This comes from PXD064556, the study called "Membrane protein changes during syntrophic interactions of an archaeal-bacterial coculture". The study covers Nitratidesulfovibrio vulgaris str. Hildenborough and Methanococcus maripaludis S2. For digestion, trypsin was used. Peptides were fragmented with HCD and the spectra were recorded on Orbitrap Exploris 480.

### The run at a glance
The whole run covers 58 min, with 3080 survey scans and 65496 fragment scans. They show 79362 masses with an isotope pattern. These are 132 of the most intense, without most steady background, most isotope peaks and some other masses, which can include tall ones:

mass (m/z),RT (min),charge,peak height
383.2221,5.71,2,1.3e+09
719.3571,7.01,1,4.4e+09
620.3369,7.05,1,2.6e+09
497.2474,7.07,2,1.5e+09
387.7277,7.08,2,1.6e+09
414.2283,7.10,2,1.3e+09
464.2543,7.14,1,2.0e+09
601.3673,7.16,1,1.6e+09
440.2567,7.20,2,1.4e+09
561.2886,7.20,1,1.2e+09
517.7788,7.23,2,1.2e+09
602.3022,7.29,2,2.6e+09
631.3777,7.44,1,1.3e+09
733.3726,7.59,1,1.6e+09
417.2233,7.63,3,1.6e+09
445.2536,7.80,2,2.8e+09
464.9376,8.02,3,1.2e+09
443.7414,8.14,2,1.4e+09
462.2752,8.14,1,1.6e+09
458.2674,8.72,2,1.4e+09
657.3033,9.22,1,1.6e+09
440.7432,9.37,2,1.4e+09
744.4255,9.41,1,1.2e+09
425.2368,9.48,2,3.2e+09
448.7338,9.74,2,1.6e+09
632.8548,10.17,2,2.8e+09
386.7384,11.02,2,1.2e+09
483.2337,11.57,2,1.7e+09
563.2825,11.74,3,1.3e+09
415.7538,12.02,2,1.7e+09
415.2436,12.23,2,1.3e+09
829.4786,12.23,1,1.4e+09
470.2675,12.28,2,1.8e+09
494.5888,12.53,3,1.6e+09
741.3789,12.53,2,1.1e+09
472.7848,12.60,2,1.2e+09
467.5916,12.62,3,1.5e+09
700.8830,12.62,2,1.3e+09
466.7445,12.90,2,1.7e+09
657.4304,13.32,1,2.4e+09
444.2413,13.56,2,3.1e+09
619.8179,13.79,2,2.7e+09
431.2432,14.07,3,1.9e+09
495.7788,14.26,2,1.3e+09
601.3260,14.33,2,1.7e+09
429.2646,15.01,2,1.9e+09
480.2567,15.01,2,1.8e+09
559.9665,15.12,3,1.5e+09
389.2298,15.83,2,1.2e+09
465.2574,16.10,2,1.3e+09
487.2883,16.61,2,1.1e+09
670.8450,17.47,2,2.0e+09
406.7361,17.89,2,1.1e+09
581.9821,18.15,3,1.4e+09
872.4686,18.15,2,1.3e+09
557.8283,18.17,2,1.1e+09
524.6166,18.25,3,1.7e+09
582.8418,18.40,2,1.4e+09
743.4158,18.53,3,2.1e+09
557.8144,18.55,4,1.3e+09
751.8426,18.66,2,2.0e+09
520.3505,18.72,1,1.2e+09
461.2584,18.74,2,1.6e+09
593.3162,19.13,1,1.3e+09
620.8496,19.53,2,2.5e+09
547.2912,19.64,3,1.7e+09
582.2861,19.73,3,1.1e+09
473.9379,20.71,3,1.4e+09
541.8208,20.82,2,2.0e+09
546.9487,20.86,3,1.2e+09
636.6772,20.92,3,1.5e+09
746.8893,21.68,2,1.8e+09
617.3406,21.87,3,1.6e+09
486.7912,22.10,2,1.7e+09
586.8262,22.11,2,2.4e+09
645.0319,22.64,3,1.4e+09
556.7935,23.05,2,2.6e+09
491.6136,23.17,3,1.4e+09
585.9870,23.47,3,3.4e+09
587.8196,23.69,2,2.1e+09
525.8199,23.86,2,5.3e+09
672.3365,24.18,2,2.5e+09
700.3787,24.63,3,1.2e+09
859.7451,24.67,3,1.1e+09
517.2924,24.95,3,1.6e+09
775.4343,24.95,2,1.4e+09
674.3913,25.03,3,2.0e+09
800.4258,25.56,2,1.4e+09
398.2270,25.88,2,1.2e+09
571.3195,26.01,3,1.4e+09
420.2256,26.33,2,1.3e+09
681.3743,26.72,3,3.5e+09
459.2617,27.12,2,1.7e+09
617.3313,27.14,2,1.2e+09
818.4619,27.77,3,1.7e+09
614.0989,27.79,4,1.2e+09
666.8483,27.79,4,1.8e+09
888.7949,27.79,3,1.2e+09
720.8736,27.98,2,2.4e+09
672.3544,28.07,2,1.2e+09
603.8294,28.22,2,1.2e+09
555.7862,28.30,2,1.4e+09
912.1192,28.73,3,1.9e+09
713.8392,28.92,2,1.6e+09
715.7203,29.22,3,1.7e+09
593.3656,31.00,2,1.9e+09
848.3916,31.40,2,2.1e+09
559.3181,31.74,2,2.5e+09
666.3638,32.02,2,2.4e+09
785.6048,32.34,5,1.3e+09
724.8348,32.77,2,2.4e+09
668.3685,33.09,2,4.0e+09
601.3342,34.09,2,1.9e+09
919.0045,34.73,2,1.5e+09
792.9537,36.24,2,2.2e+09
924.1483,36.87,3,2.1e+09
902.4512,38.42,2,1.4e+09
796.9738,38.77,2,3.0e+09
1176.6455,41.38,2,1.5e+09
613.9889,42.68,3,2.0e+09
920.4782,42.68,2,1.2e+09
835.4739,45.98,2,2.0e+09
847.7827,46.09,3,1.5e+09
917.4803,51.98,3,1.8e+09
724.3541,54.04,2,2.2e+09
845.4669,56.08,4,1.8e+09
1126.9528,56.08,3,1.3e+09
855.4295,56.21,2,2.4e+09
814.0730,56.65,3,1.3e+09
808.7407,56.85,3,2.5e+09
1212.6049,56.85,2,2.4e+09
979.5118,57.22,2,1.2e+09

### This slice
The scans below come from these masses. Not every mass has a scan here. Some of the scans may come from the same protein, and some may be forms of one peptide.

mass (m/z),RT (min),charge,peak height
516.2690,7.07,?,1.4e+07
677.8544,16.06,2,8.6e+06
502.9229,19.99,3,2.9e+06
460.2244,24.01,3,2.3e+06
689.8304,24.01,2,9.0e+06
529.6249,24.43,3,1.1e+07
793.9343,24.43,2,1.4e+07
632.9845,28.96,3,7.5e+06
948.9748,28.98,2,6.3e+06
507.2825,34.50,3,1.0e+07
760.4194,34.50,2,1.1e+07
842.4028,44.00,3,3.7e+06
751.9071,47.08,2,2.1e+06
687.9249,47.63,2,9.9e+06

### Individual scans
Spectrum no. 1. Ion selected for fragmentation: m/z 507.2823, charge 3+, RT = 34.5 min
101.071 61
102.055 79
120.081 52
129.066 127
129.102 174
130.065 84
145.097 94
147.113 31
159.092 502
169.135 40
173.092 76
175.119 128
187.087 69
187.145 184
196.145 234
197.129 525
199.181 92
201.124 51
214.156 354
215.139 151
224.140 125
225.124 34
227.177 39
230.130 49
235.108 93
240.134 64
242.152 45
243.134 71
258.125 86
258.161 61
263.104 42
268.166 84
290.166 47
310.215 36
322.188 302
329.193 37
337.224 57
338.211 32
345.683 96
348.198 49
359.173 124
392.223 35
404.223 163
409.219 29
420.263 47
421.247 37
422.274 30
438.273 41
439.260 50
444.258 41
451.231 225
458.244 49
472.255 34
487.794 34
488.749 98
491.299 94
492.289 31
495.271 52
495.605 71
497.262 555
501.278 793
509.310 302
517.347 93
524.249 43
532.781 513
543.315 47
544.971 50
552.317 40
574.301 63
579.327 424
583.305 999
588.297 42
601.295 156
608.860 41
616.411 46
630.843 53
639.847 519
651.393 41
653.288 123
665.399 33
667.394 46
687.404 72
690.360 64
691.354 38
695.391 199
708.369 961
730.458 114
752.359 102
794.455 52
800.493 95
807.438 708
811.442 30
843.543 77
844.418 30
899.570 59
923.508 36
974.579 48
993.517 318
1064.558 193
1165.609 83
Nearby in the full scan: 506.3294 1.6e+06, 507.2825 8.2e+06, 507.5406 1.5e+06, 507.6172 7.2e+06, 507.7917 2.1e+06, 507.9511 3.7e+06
Match: QIITAWVEKEFR
Conf.: high
Peak identities:
583.305  y_9 2+
708.369  y_5
501.278  prec-H2O 3+
807.438  y_6
497.262  y_7 2+
197.129  int IT-H2O
639.847  y_10 2+
532.781  y_8 2+
159.092  imm. W
579.327  y_4
214.156  a_2
993.517  y_7
322.188  y_2
509.310  b_5-H2O
451.231  y_3
695.391  b_6-H2O
1064.558  y_8
187.145  int IT-CO
404.223  y_6 2+
215.139  int IT
175.119  y_1
224.140  b_2-H2O
359.173  int TAW
488.749  y_7-NH3 2+
345.683  y_5-H2O 2+
145.097  int TA-CO
199.181  int II-CO
258.125  int AW
1165.609  y_9
102.055  imm. E
173.092  int TA
690.360  y_5-H2O
574.301  y_9-H2O 2+
101.071  a_1
337.224  b_3-H2O
630.843  y_10-H2O 2+
794.455  b_7-H2O
120.081  imm. F
439.260  b_4-NH3
458.244  int TAWV
230.130  int AW-CO
290.166  y_4 2+
242.152  b_2
438.273  b_4-H2O
227.177  int II
923.508  b_8-H2O
225.124  b_2-NH3
472.255  int ITAW
338.211  b_3-NH3

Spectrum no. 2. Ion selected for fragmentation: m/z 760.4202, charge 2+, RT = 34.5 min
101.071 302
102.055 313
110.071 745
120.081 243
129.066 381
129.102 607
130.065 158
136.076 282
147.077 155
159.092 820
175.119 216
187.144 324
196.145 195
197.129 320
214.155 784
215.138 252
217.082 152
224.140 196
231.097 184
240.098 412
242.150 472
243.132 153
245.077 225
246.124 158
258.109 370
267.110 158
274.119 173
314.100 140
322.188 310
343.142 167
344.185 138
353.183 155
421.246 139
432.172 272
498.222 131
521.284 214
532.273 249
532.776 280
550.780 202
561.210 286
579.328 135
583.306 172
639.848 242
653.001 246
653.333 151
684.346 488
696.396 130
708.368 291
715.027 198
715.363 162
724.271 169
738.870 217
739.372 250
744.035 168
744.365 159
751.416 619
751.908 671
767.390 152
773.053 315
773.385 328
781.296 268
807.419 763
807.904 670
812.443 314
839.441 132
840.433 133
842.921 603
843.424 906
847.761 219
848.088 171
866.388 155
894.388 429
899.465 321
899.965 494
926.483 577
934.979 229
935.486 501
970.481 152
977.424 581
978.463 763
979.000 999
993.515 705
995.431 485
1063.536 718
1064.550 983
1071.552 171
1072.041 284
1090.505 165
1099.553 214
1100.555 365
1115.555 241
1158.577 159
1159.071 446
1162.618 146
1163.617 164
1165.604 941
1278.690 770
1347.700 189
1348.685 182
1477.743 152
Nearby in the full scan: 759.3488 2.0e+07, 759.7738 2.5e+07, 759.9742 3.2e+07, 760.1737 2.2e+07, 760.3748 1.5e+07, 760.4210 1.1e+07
The same neutral mass as scan 1, in a different charge state and at about the same time. Shared peaks include scan 1's y_4, y_5, y_7, y_8, y_8 2+, y_9, y_9 2+ and y_10 2+.
Match: QIITAWVEKEFR
Conf.: high
Peak identities:
1064.550  y_8
1165.604  y_9
159.092  imm. W
214.155  a_2
1278.690  y_10
993.515  y_7
751.908  prec-NH3 2+
751.416  prec-H2O 2+
242.150  b_2
102.055  imm. E
322.188  y_2
101.071  a_1
708.368  y_5
532.776  y_8 2+
120.081  imm. F
639.848  y_10 2+
175.119  y_1
224.140  b_2-H2O
583.306  y_9 2+
579.328  y_4
696.396  y_11 2+
Probably mixed in: YMHEYGLTIEQLSSWSAIAHENAVHNKYAQFR (5+, m/z 759.57): b_3 432.172, y_4 521.284, b_4 561.210, y_5 684.346, b_6 781.296, y_6 812.443, b_7 894.388, y_7 926.483, b_8 995.431, y_9 1162.618, y_11 1347.700

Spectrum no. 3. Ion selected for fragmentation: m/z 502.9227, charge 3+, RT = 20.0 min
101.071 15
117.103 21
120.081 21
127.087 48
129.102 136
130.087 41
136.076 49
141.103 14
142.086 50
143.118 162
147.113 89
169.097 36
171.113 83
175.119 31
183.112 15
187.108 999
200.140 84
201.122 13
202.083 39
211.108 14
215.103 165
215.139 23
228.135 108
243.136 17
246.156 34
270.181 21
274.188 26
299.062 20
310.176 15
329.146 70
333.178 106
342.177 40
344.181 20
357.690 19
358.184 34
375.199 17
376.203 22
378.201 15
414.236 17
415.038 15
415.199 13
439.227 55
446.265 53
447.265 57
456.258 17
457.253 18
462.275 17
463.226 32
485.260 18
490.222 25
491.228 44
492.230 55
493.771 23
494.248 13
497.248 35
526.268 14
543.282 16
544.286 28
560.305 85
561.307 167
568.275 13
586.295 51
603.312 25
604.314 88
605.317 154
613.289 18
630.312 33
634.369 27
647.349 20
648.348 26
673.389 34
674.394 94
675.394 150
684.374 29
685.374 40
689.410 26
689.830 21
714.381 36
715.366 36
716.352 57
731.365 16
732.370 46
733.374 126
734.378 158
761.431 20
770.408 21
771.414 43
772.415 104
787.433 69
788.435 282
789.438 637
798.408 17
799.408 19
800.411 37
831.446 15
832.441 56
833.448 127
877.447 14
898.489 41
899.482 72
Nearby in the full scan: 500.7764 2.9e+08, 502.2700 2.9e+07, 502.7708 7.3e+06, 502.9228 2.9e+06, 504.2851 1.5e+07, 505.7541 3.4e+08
Match: KGIDTDYKEFYK
Conf.: fairly high
Peak identities:
129.102  y_1-H2O
147.113  y_1
439.227  y_6 2+
586.295  y_4
136.076  imm. Y
130.087  y_1-NH3
169.097  b_2-NH3
714.381  y_5
497.248  prec-NH3 3+
630.312  b_6
689.830  y_11 2+
120.081  imm. F
613.289  b_6-NH3
414.236  b_4
310.176  y_2
877.447  y_6
141.103  b_3-H2O 2+
568.275  y_4-H2O

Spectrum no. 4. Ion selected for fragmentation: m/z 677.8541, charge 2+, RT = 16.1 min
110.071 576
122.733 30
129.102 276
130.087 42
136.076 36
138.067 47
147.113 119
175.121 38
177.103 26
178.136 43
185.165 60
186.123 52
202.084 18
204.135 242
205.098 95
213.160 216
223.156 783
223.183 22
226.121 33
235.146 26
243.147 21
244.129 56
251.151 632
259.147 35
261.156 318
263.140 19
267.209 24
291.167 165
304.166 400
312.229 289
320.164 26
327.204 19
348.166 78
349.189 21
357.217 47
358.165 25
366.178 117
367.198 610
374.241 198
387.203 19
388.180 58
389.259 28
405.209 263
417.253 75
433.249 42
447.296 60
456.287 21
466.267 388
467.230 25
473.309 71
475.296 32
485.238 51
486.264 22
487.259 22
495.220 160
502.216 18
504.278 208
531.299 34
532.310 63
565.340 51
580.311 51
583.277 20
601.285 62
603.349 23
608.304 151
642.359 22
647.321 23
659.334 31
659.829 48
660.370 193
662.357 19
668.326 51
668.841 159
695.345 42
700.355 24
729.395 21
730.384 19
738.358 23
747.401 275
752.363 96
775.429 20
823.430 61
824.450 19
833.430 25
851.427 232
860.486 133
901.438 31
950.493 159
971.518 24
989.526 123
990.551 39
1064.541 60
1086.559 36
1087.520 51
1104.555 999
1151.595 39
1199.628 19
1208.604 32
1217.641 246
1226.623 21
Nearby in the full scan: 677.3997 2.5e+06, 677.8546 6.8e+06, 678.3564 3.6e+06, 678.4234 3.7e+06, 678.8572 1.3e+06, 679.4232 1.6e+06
Match: HIDEISGVVNSGK
Conf.: high
Peak identities:
1104.555  y_11
223.156  a_2
251.151  b_2
110.071  imm. H
129.102  y_1-H2O
747.401  y_8
405.209  y_4
1217.641  y_12
204.135  y_2
851.427  b_8
504.278  y_5
660.370  y_7
291.167  y_3
495.220  b_4
950.493  b_9
608.304  b_5
860.486  y_9
989.526  y_10
147.113  y_1
366.178  b_3
752.363  b_7
823.430  a_8
1064.541  b_10
388.180  y_4-NH3
244.129  int SGV
186.123  y_2-H2O
580.311  a_5
1087.520  y_11-NH3
130.087  y_1-NH3
226.121  int SGV-H2O
1208.604  b_12
467.230  a_4
971.518  y_10-H2O
603.349  y_6
642.359  y_7-H2O
486.264  y_5-H2O
729.395  y_8-H2O
387.203  y_4-H2O
1199.628  y_12-H2O
202.084  int NS

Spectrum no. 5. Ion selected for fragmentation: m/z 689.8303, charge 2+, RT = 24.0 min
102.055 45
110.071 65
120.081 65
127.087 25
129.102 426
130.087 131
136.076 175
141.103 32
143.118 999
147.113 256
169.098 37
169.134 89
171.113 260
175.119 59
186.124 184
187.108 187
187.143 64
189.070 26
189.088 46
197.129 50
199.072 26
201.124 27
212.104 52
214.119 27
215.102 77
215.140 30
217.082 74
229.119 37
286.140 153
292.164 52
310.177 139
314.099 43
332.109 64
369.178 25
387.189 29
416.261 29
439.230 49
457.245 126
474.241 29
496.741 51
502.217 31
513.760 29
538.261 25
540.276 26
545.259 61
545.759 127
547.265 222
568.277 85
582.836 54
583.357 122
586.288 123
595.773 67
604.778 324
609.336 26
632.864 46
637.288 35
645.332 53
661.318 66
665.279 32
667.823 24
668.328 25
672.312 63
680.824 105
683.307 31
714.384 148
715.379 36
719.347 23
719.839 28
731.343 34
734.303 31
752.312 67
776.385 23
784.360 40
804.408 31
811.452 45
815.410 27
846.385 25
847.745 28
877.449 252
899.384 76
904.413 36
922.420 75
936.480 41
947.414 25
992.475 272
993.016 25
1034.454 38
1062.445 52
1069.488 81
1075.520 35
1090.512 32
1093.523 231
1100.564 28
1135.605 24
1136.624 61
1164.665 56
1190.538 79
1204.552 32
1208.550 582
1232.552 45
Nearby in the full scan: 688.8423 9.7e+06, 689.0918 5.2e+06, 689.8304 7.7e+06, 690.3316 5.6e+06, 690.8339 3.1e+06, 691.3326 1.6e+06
Relative to scan 3, the neutral mass is about 128.10 Da lighter. The peaks in common include scan 3's y_1, y_2, y_4, y_5, y_6 and y_6 2+. Moved by the same mass: that scan's b_4 to 286.140 (b_3 here), b_6 to 502.217 (b_5 here).
Match: GIDTDYKEFYK
Conf.: high
Peak identities:
143.118  a_2
1208.550  y_9
129.102  y_1-H2O
604.778  y_9 2+
992.475  y_7
171.113  b_2
147.113  y_1
877.449  y_6
1093.523  y_8
547.265  y_8 2+
136.076  imm. Y
286.140  b_3
714.384  y_5
310.177  y_2
130.087  y_1-NH3
457.245  y_3
586.288  y_4
680.824  prec-H2O 2+
568.277  y_4-H2O
1069.488  b_9
1190.538  y_9-H2O
922.420  b_8
217.082  int DT
595.773  y_9-H2O 2+
661.318  y_10 2+
120.081  imm. F
332.109  int DTD
292.164  y_2-H2O
496.741  y_7 2+
439.230  y_6 2+
189.088  int DT-CO
1232.552  b_10
102.055  imm. E
314.099  int DTD-H2O
229.119  int ID
904.413  b_8-H2O
637.288  a_6
1075.520  y_8-H2O
1204.552  a_10
665.279  b_6
502.217  b_5
387.189  b_4
201.124  int ID-CO
199.072  int DT-H2O
538.261  y_8-H2O 2+
369.178  b_4-H2O

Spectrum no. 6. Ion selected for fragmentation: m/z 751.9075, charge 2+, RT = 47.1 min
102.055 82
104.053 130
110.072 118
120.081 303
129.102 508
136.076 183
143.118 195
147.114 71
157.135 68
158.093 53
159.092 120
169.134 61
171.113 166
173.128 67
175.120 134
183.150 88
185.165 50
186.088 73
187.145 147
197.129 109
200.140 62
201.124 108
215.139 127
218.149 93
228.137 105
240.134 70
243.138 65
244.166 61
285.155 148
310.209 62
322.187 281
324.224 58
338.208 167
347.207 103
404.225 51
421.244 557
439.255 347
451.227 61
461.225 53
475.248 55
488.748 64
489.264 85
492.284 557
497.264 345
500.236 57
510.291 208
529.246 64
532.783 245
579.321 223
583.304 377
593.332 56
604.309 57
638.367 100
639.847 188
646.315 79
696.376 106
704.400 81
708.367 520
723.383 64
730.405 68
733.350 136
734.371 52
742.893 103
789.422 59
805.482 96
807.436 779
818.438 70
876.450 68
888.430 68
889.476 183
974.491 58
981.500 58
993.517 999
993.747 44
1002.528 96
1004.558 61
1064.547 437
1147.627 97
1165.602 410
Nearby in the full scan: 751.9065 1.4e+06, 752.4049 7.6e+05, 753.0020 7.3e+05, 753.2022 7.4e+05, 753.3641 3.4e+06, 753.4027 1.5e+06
Compared with scan 1, this peptide measures about 17.02 Da lighter. Recurring here: scan 1's y_6 2+, y_7, y_7 2+, y_8, y_8 2+, y_9, y_9 2+ and y_10 2+.
Match: [Gln->pyro-Glu]-QIITAWVEKEFR
Conf.: high
Peak identities:
993.517  y_7
807.436  y_6
421.244  b_4-H2O
492.284  b_5-H2O
708.367  y_5
1064.547  y_8
1165.602  y_9
583.304  y_9 2+
439.255  b_4
497.264  y_7 2+
120.081  imm. F
322.187  y_2
532.783  y_8 2+
579.321  y_4
510.291  b_5
639.847  y_10 2+
338.208  b_3
187.145  int IT-CO
175.120  y_1
215.139  int IT
159.092  imm. W
197.129  a_2
696.376  b_6
742.893  prec-H2O 2+
102.055  imm. E
488.748  y_7-NH3 2+
310.209  a_3
451.227  y_3
789.422  y_6-H2O
158.093  y_1-NH3
404.225  y_6 2+

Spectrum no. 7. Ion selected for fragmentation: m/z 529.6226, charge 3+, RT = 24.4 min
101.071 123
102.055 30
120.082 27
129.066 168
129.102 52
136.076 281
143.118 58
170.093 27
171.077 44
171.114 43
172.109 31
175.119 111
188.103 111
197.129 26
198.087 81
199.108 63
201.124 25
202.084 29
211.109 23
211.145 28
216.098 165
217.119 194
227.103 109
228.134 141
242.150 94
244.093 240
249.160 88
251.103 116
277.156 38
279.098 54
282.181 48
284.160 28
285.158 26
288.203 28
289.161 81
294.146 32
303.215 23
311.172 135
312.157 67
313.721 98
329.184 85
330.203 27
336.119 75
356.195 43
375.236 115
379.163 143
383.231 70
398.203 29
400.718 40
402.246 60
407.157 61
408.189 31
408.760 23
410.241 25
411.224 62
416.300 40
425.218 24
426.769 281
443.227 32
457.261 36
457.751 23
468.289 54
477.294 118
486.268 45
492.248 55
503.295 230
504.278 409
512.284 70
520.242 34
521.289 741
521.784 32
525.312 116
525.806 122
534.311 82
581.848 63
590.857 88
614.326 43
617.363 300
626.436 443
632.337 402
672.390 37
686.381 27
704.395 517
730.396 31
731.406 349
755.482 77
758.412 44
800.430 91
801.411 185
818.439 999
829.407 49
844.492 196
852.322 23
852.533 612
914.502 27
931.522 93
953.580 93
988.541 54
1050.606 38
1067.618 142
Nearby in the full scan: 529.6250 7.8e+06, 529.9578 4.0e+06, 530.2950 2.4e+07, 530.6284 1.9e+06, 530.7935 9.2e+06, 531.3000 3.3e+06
Match: AGDYINTPEPLLKR
Conf.: low
Other possibilities: AGDYINTPEPILKR (low)
The sequence fits with Ile and with Leu.
Peak identities, taking the likeliest candidate:
852.533  y_7
626.436  y_5
426.769  y_7 2+
136.076  imm. Y
244.093  b_3
129.066  b_2
216.098  a_3
379.163  a_4
1067.618  y_9
311.172  int INT-H2O
101.071  a_2
525.806  y_9-NH3 2+
477.294  y_8 2+
525.312  y_9-H2O 2+
175.119  y_1
313.721  y_5 2+
953.580  y_8
590.857  y_10 2+
329.184  int INT
534.311  y_9 2+
755.482  y_6
336.119  int GDY
581.848  y_10-H2O 2+
407.157  b_4
492.248  a_5
468.289  y_8-H2O 2+
758.412  y_13 2+
416.300  y_3
1050.606  y_9-NH3
672.390  y_11 2+
520.242  b_5
102.055  imm. E
303.215  y_2

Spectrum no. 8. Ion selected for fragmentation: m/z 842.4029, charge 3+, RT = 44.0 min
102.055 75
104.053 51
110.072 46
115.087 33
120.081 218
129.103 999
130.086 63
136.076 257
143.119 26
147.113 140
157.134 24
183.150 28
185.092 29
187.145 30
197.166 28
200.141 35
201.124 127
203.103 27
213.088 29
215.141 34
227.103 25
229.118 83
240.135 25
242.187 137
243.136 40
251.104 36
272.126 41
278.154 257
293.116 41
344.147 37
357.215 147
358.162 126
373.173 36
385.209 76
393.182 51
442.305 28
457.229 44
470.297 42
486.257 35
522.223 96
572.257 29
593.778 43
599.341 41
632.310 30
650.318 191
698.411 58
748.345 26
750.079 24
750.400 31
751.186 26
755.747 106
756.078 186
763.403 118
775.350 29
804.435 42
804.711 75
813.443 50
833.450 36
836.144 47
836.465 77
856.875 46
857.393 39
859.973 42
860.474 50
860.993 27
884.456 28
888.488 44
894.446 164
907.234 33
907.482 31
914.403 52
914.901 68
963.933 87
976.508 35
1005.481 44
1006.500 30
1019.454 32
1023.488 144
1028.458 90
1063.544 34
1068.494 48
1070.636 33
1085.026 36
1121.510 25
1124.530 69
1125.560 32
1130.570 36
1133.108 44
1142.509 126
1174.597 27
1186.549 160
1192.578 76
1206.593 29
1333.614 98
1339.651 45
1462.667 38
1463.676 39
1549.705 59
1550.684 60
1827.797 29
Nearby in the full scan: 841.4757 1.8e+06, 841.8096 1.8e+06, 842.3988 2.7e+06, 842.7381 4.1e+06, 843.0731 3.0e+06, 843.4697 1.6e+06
Match: LKDIEVDYSEFYEMIKEDMK
Conf.: high
Peak identities:
129.103  y_1-H2O
136.076  imm. Y
278.154  y_2
120.081  imm. F
650.318  y_5
894.446  y_7
1186.549  y_9
357.215  b_3
1023.488  y_8
147.113  y_1
242.187  b_2
201.124  int DI-CO
1142.509  y_18 2+
358.162  int DIE
763.403  y_6
1333.614  y_10
522.223  y_4
1028.458  y_16 2+
963.933  y_15 2+
229.118  int DI
1192.578  b_10
102.055  imm. E
804.711  y_19 3+
1124.530  b_18 2+
914.901  y_14 2+ M+1
130.086  y_1-NH3
1549.705  y_12
698.411  b_6
914.403  y_14 2+
393.182  y_3
104.053  imm. M
813.443  b_7
856.875  y_13 2+
1339.651  b_11
457.229  int DIEV
1005.481  y_8-H2O
593.778  y_9 2+
470.297  b_4
293.116  int YE
599.341  b_5
243.136  int IE
1463.676  y_11 M+1
1462.667  y_11
344.147  int EVD
373.173  int KED
251.104  int YS
976.508  b_8
486.257  int KDIE
1063.544  b_9
215.141  int IE-CO
1019.454  y_16-H2O 2+
632.310  y_5-H2O
775.350  y_12 2+
1827.797  y_14
442.305  a_4

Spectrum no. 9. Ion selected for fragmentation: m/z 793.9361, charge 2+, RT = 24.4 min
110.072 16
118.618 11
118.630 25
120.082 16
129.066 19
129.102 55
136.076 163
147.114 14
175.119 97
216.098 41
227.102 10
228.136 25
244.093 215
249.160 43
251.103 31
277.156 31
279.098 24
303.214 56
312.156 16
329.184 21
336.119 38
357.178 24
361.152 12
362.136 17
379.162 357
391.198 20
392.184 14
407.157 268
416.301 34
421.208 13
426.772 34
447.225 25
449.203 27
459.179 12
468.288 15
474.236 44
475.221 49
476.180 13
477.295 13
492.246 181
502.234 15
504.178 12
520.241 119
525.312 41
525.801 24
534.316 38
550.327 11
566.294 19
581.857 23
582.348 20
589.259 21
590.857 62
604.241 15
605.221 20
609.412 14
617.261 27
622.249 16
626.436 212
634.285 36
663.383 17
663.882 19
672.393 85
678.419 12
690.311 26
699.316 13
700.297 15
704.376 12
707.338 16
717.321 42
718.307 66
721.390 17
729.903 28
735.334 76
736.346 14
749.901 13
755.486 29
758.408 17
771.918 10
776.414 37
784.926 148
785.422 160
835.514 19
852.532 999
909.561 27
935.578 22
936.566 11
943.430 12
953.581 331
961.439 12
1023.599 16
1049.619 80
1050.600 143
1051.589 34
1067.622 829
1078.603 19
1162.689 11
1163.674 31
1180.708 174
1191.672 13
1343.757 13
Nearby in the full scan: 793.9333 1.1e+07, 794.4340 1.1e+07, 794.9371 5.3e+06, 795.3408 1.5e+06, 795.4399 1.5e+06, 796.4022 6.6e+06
Match: AGDYINTPEPLLKR
Conf.: low
Other possibilities: AGDYINTPEPILKR (low)
The sequence fits with Ile and with Leu.
Peak identities, taking the likeliest candidate:
852.532  y_7
1067.622  y_9
379.162  a_4
953.581  y_8
407.157  b_4
244.093  b_3
626.436  y_5
492.246  a_5
1180.708  y_10
136.076  imm. Y
785.422  prec-NH3 2+
784.926  prec-H2O 2+
1050.600  y_9-NH3
520.241  b_5
175.119  y_1
672.393  y_11 2+
1049.619  y_9-H2O
735.334  b_7
718.307  b_7-NH3
590.857  y_10 2+
303.214  y_2
249.160  int YI-CO
717.321  b_7-H2O
216.098  a_3
525.312  y_9-H2O 2+
534.316  y_9 2+
336.119  int GDY
634.285  b_6
426.772  y_7 2+
416.301  y_3
251.103  int DY-CO
1163.674  y_10-NH3
277.156  int YI
755.486  y_6
729.903  y_12 2+
449.203  int GDYI
617.261  b_6-NH3
228.136  int IN
525.801  y_9-NH3 2+
279.098  int DY
581.857  y_10-H2O 2+
935.578  y_8-H2O
329.184  int INT
582.348  y_10-NH3 2+
391.198  int YIN
129.066  b_2
663.882  y_11-NH3 2+
835.514  y_7-NH3
663.383  y_11-H2O 2+
758.408  y_13 2+
721.390  y_12-NH3 2+
707.338  a_7
502.234  b_5-H2O
468.288  y_8-H2O 2+
609.412  y_5-NH3
392.184  int DYI
477.295  y_8 2+
749.901  y_13-NH3 2+
678.419  int PEPLLK
1162.689  y_10-H2O
550.327  int PEPLL
227.102  int PE

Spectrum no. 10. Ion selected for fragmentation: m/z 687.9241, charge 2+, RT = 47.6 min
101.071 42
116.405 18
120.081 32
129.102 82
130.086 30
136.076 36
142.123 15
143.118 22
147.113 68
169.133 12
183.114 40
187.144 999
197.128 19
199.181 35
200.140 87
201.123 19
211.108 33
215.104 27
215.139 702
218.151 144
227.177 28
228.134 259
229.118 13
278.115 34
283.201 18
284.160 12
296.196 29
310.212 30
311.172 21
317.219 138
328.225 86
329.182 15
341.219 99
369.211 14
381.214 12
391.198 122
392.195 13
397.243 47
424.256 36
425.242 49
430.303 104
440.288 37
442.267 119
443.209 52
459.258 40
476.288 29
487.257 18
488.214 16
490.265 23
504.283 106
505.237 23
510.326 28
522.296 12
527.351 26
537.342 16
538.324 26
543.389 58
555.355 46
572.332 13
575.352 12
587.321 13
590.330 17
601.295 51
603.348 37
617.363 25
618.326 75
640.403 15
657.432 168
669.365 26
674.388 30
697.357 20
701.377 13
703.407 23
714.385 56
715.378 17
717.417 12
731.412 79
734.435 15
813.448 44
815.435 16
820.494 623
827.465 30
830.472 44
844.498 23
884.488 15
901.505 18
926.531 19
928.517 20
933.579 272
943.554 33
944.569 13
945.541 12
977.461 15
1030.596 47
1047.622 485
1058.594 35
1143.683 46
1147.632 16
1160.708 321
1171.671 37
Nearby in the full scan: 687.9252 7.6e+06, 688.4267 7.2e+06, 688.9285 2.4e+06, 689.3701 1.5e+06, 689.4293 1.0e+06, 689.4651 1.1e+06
Match: TLLNIYNLLVAK
Conf.: high
Peak identities:
187.144  a_2
215.139  b_2
820.494  y_7
1047.622  y_9
1160.708  y_10
933.579  y_8
228.134  int LN
657.432  y_6
218.151  y_2
317.219  y_3
391.198  int NIY
442.267  b_4
504.283  int LNIY
430.303  y_4
341.219  int LLN
200.140  y_2-H2O
328.225  b_3
129.102  y_1-H2O
147.113  y_1
543.389  y_5
425.242  b_4-NH3
1030.596  y_9-NH3
555.355  b_5
1143.683  y_10-NH3
440.288  int NLLV
424.256  b_4-H2O
136.076  imm. Y
199.181  int LL-CO
278.115  int YN
310.212  b_3-H2O
130.086  y_1-NH3
227.177  int LL
538.324  b_5-NH3
928.517  b_8-NH3
197.128  b_2-H2O
201.123  y_2-NH3
815.435  b_7-NH3
537.342  b_5-H2O
640.403  y_6-NH3
945.541  b_8

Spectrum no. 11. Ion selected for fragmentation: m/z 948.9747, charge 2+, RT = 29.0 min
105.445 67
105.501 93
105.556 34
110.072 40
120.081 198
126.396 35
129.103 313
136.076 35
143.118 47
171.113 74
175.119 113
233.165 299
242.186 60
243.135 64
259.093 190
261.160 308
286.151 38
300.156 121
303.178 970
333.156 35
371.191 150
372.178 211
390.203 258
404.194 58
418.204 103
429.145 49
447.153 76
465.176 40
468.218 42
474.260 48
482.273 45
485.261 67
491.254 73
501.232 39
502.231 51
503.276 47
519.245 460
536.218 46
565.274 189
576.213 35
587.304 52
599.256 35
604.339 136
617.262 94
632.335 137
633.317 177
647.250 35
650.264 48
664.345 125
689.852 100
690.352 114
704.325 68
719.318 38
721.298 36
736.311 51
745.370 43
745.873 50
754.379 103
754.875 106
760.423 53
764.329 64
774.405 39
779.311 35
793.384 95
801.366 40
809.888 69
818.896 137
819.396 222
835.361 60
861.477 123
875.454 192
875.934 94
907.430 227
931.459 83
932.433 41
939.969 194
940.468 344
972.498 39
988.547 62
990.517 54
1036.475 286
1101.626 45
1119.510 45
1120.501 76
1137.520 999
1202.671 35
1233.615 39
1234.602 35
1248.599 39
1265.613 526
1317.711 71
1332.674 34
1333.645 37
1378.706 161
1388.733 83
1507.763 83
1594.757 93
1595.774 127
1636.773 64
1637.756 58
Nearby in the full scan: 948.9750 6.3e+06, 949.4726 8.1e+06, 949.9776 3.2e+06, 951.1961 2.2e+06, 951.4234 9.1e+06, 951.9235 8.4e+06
Match: FLEELKTENEVFDQR
Conf.: high
Peak identities:
1137.520  y_9
303.178  y_2
1265.613  y_10
519.245  b_4
940.468  prec-NH3 2+
261.160  b_2
233.165  a_2
1036.475  y_8
390.203  b_3
907.430  y_7
819.396  y_13 2+ M+1
372.178  int LEE
120.081  imm. F
939.969  prec-H2O 2+
259.093  int EE
565.274  y_4
633.317  y_10 2+
1378.706  y_11
632.335  b_5
818.896  y_13 2+
604.339  a_5
1595.774  b_13 M+1
664.345  y_5
861.477  b_7
690.352  y_11 2+ M+1
175.119  y_1
754.875  y_12 2+ M+1
418.204  y_3
754.379  y_12 2+
689.852  y_11 2+
793.384  y_6
1594.757  b_13
1507.763  y_12
1120.501  y_9-NH3
491.254  a_4
809.888  y_13-H2O 2+
485.261  int LEEL
1636.773  y_13
243.135  int LE
242.186  int LK
990.517  b_8
760.423  b_6
745.873  y_12-NH3 2+
1119.510  y_9-H2O
745.370  y_12-H2O 2+
1248.599  y_10-NH3
501.232  b_4-H2O
972.498  b_8-H2O
1233.615  b_10
286.151  y_2-NH3
1332.674  b_11

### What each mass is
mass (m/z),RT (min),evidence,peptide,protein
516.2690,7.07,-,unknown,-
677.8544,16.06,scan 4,HIDEISGVVNSGK,non-specific serine/threonine protein kinase (Q6LZM0)
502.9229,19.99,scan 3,KGIDTDYKEFYK,non-specific serine/threonine protein kinase (Q6LZM0)
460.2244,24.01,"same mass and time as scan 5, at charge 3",GIDTDYKEFYK,non-specific serine/threonine protein kinase (Q6LZM0)
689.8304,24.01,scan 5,GIDTDYKEFYK,non-specific serine/threonine protein kinase (Q6LZM0)
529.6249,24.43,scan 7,AGDYINTPEPLLKR (I or L uncertain),non-specific serine/threonine protein kinase (Q6LZM0)
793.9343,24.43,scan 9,AGDYINTPEPLLKR (I or L uncertain),non-specific serine/threonine protein kinase (Q6LZM0)
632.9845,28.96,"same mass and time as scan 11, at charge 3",FLEELKTENEVFDQR,non-specific serine/threonine protein kinase (Q6LZM0)
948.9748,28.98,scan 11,FLEELKTENEVFDQR,non-specific serine/threonine protein kinase (Q6LZM0)
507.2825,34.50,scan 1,QIITAWVEKEFR,non-specific serine/threonine protein kinase (Q6LZM0)
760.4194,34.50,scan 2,QIITAWVEKEFR,non-specific serine/threonine protein kinase (Q6LZM0)
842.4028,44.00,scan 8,LKDIEVDYSEFYEMIKEDMK,non-specific serine/threonine protein kinase (Q6LZM0)
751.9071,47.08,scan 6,[Gln->pyro-Glu]-QIITAWVEKEFR,non-specific serine/threonine protein kinase (Q6LZM0)
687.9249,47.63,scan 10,TLLNIYNLLVAK,non-specific serine/threonine protein kinase (Q6LZM0)

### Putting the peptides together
- Scans 1, 2, 3, 4, 5, 6, 7, 8, 9, 10 and 11: 8 peptides of non-specific serine/threonine protein kinase (MMP0604, Q6LZM0). These scans cover residues 31-70, 118-129, 134-147, 166-185 and 244-255 of its 273 residues.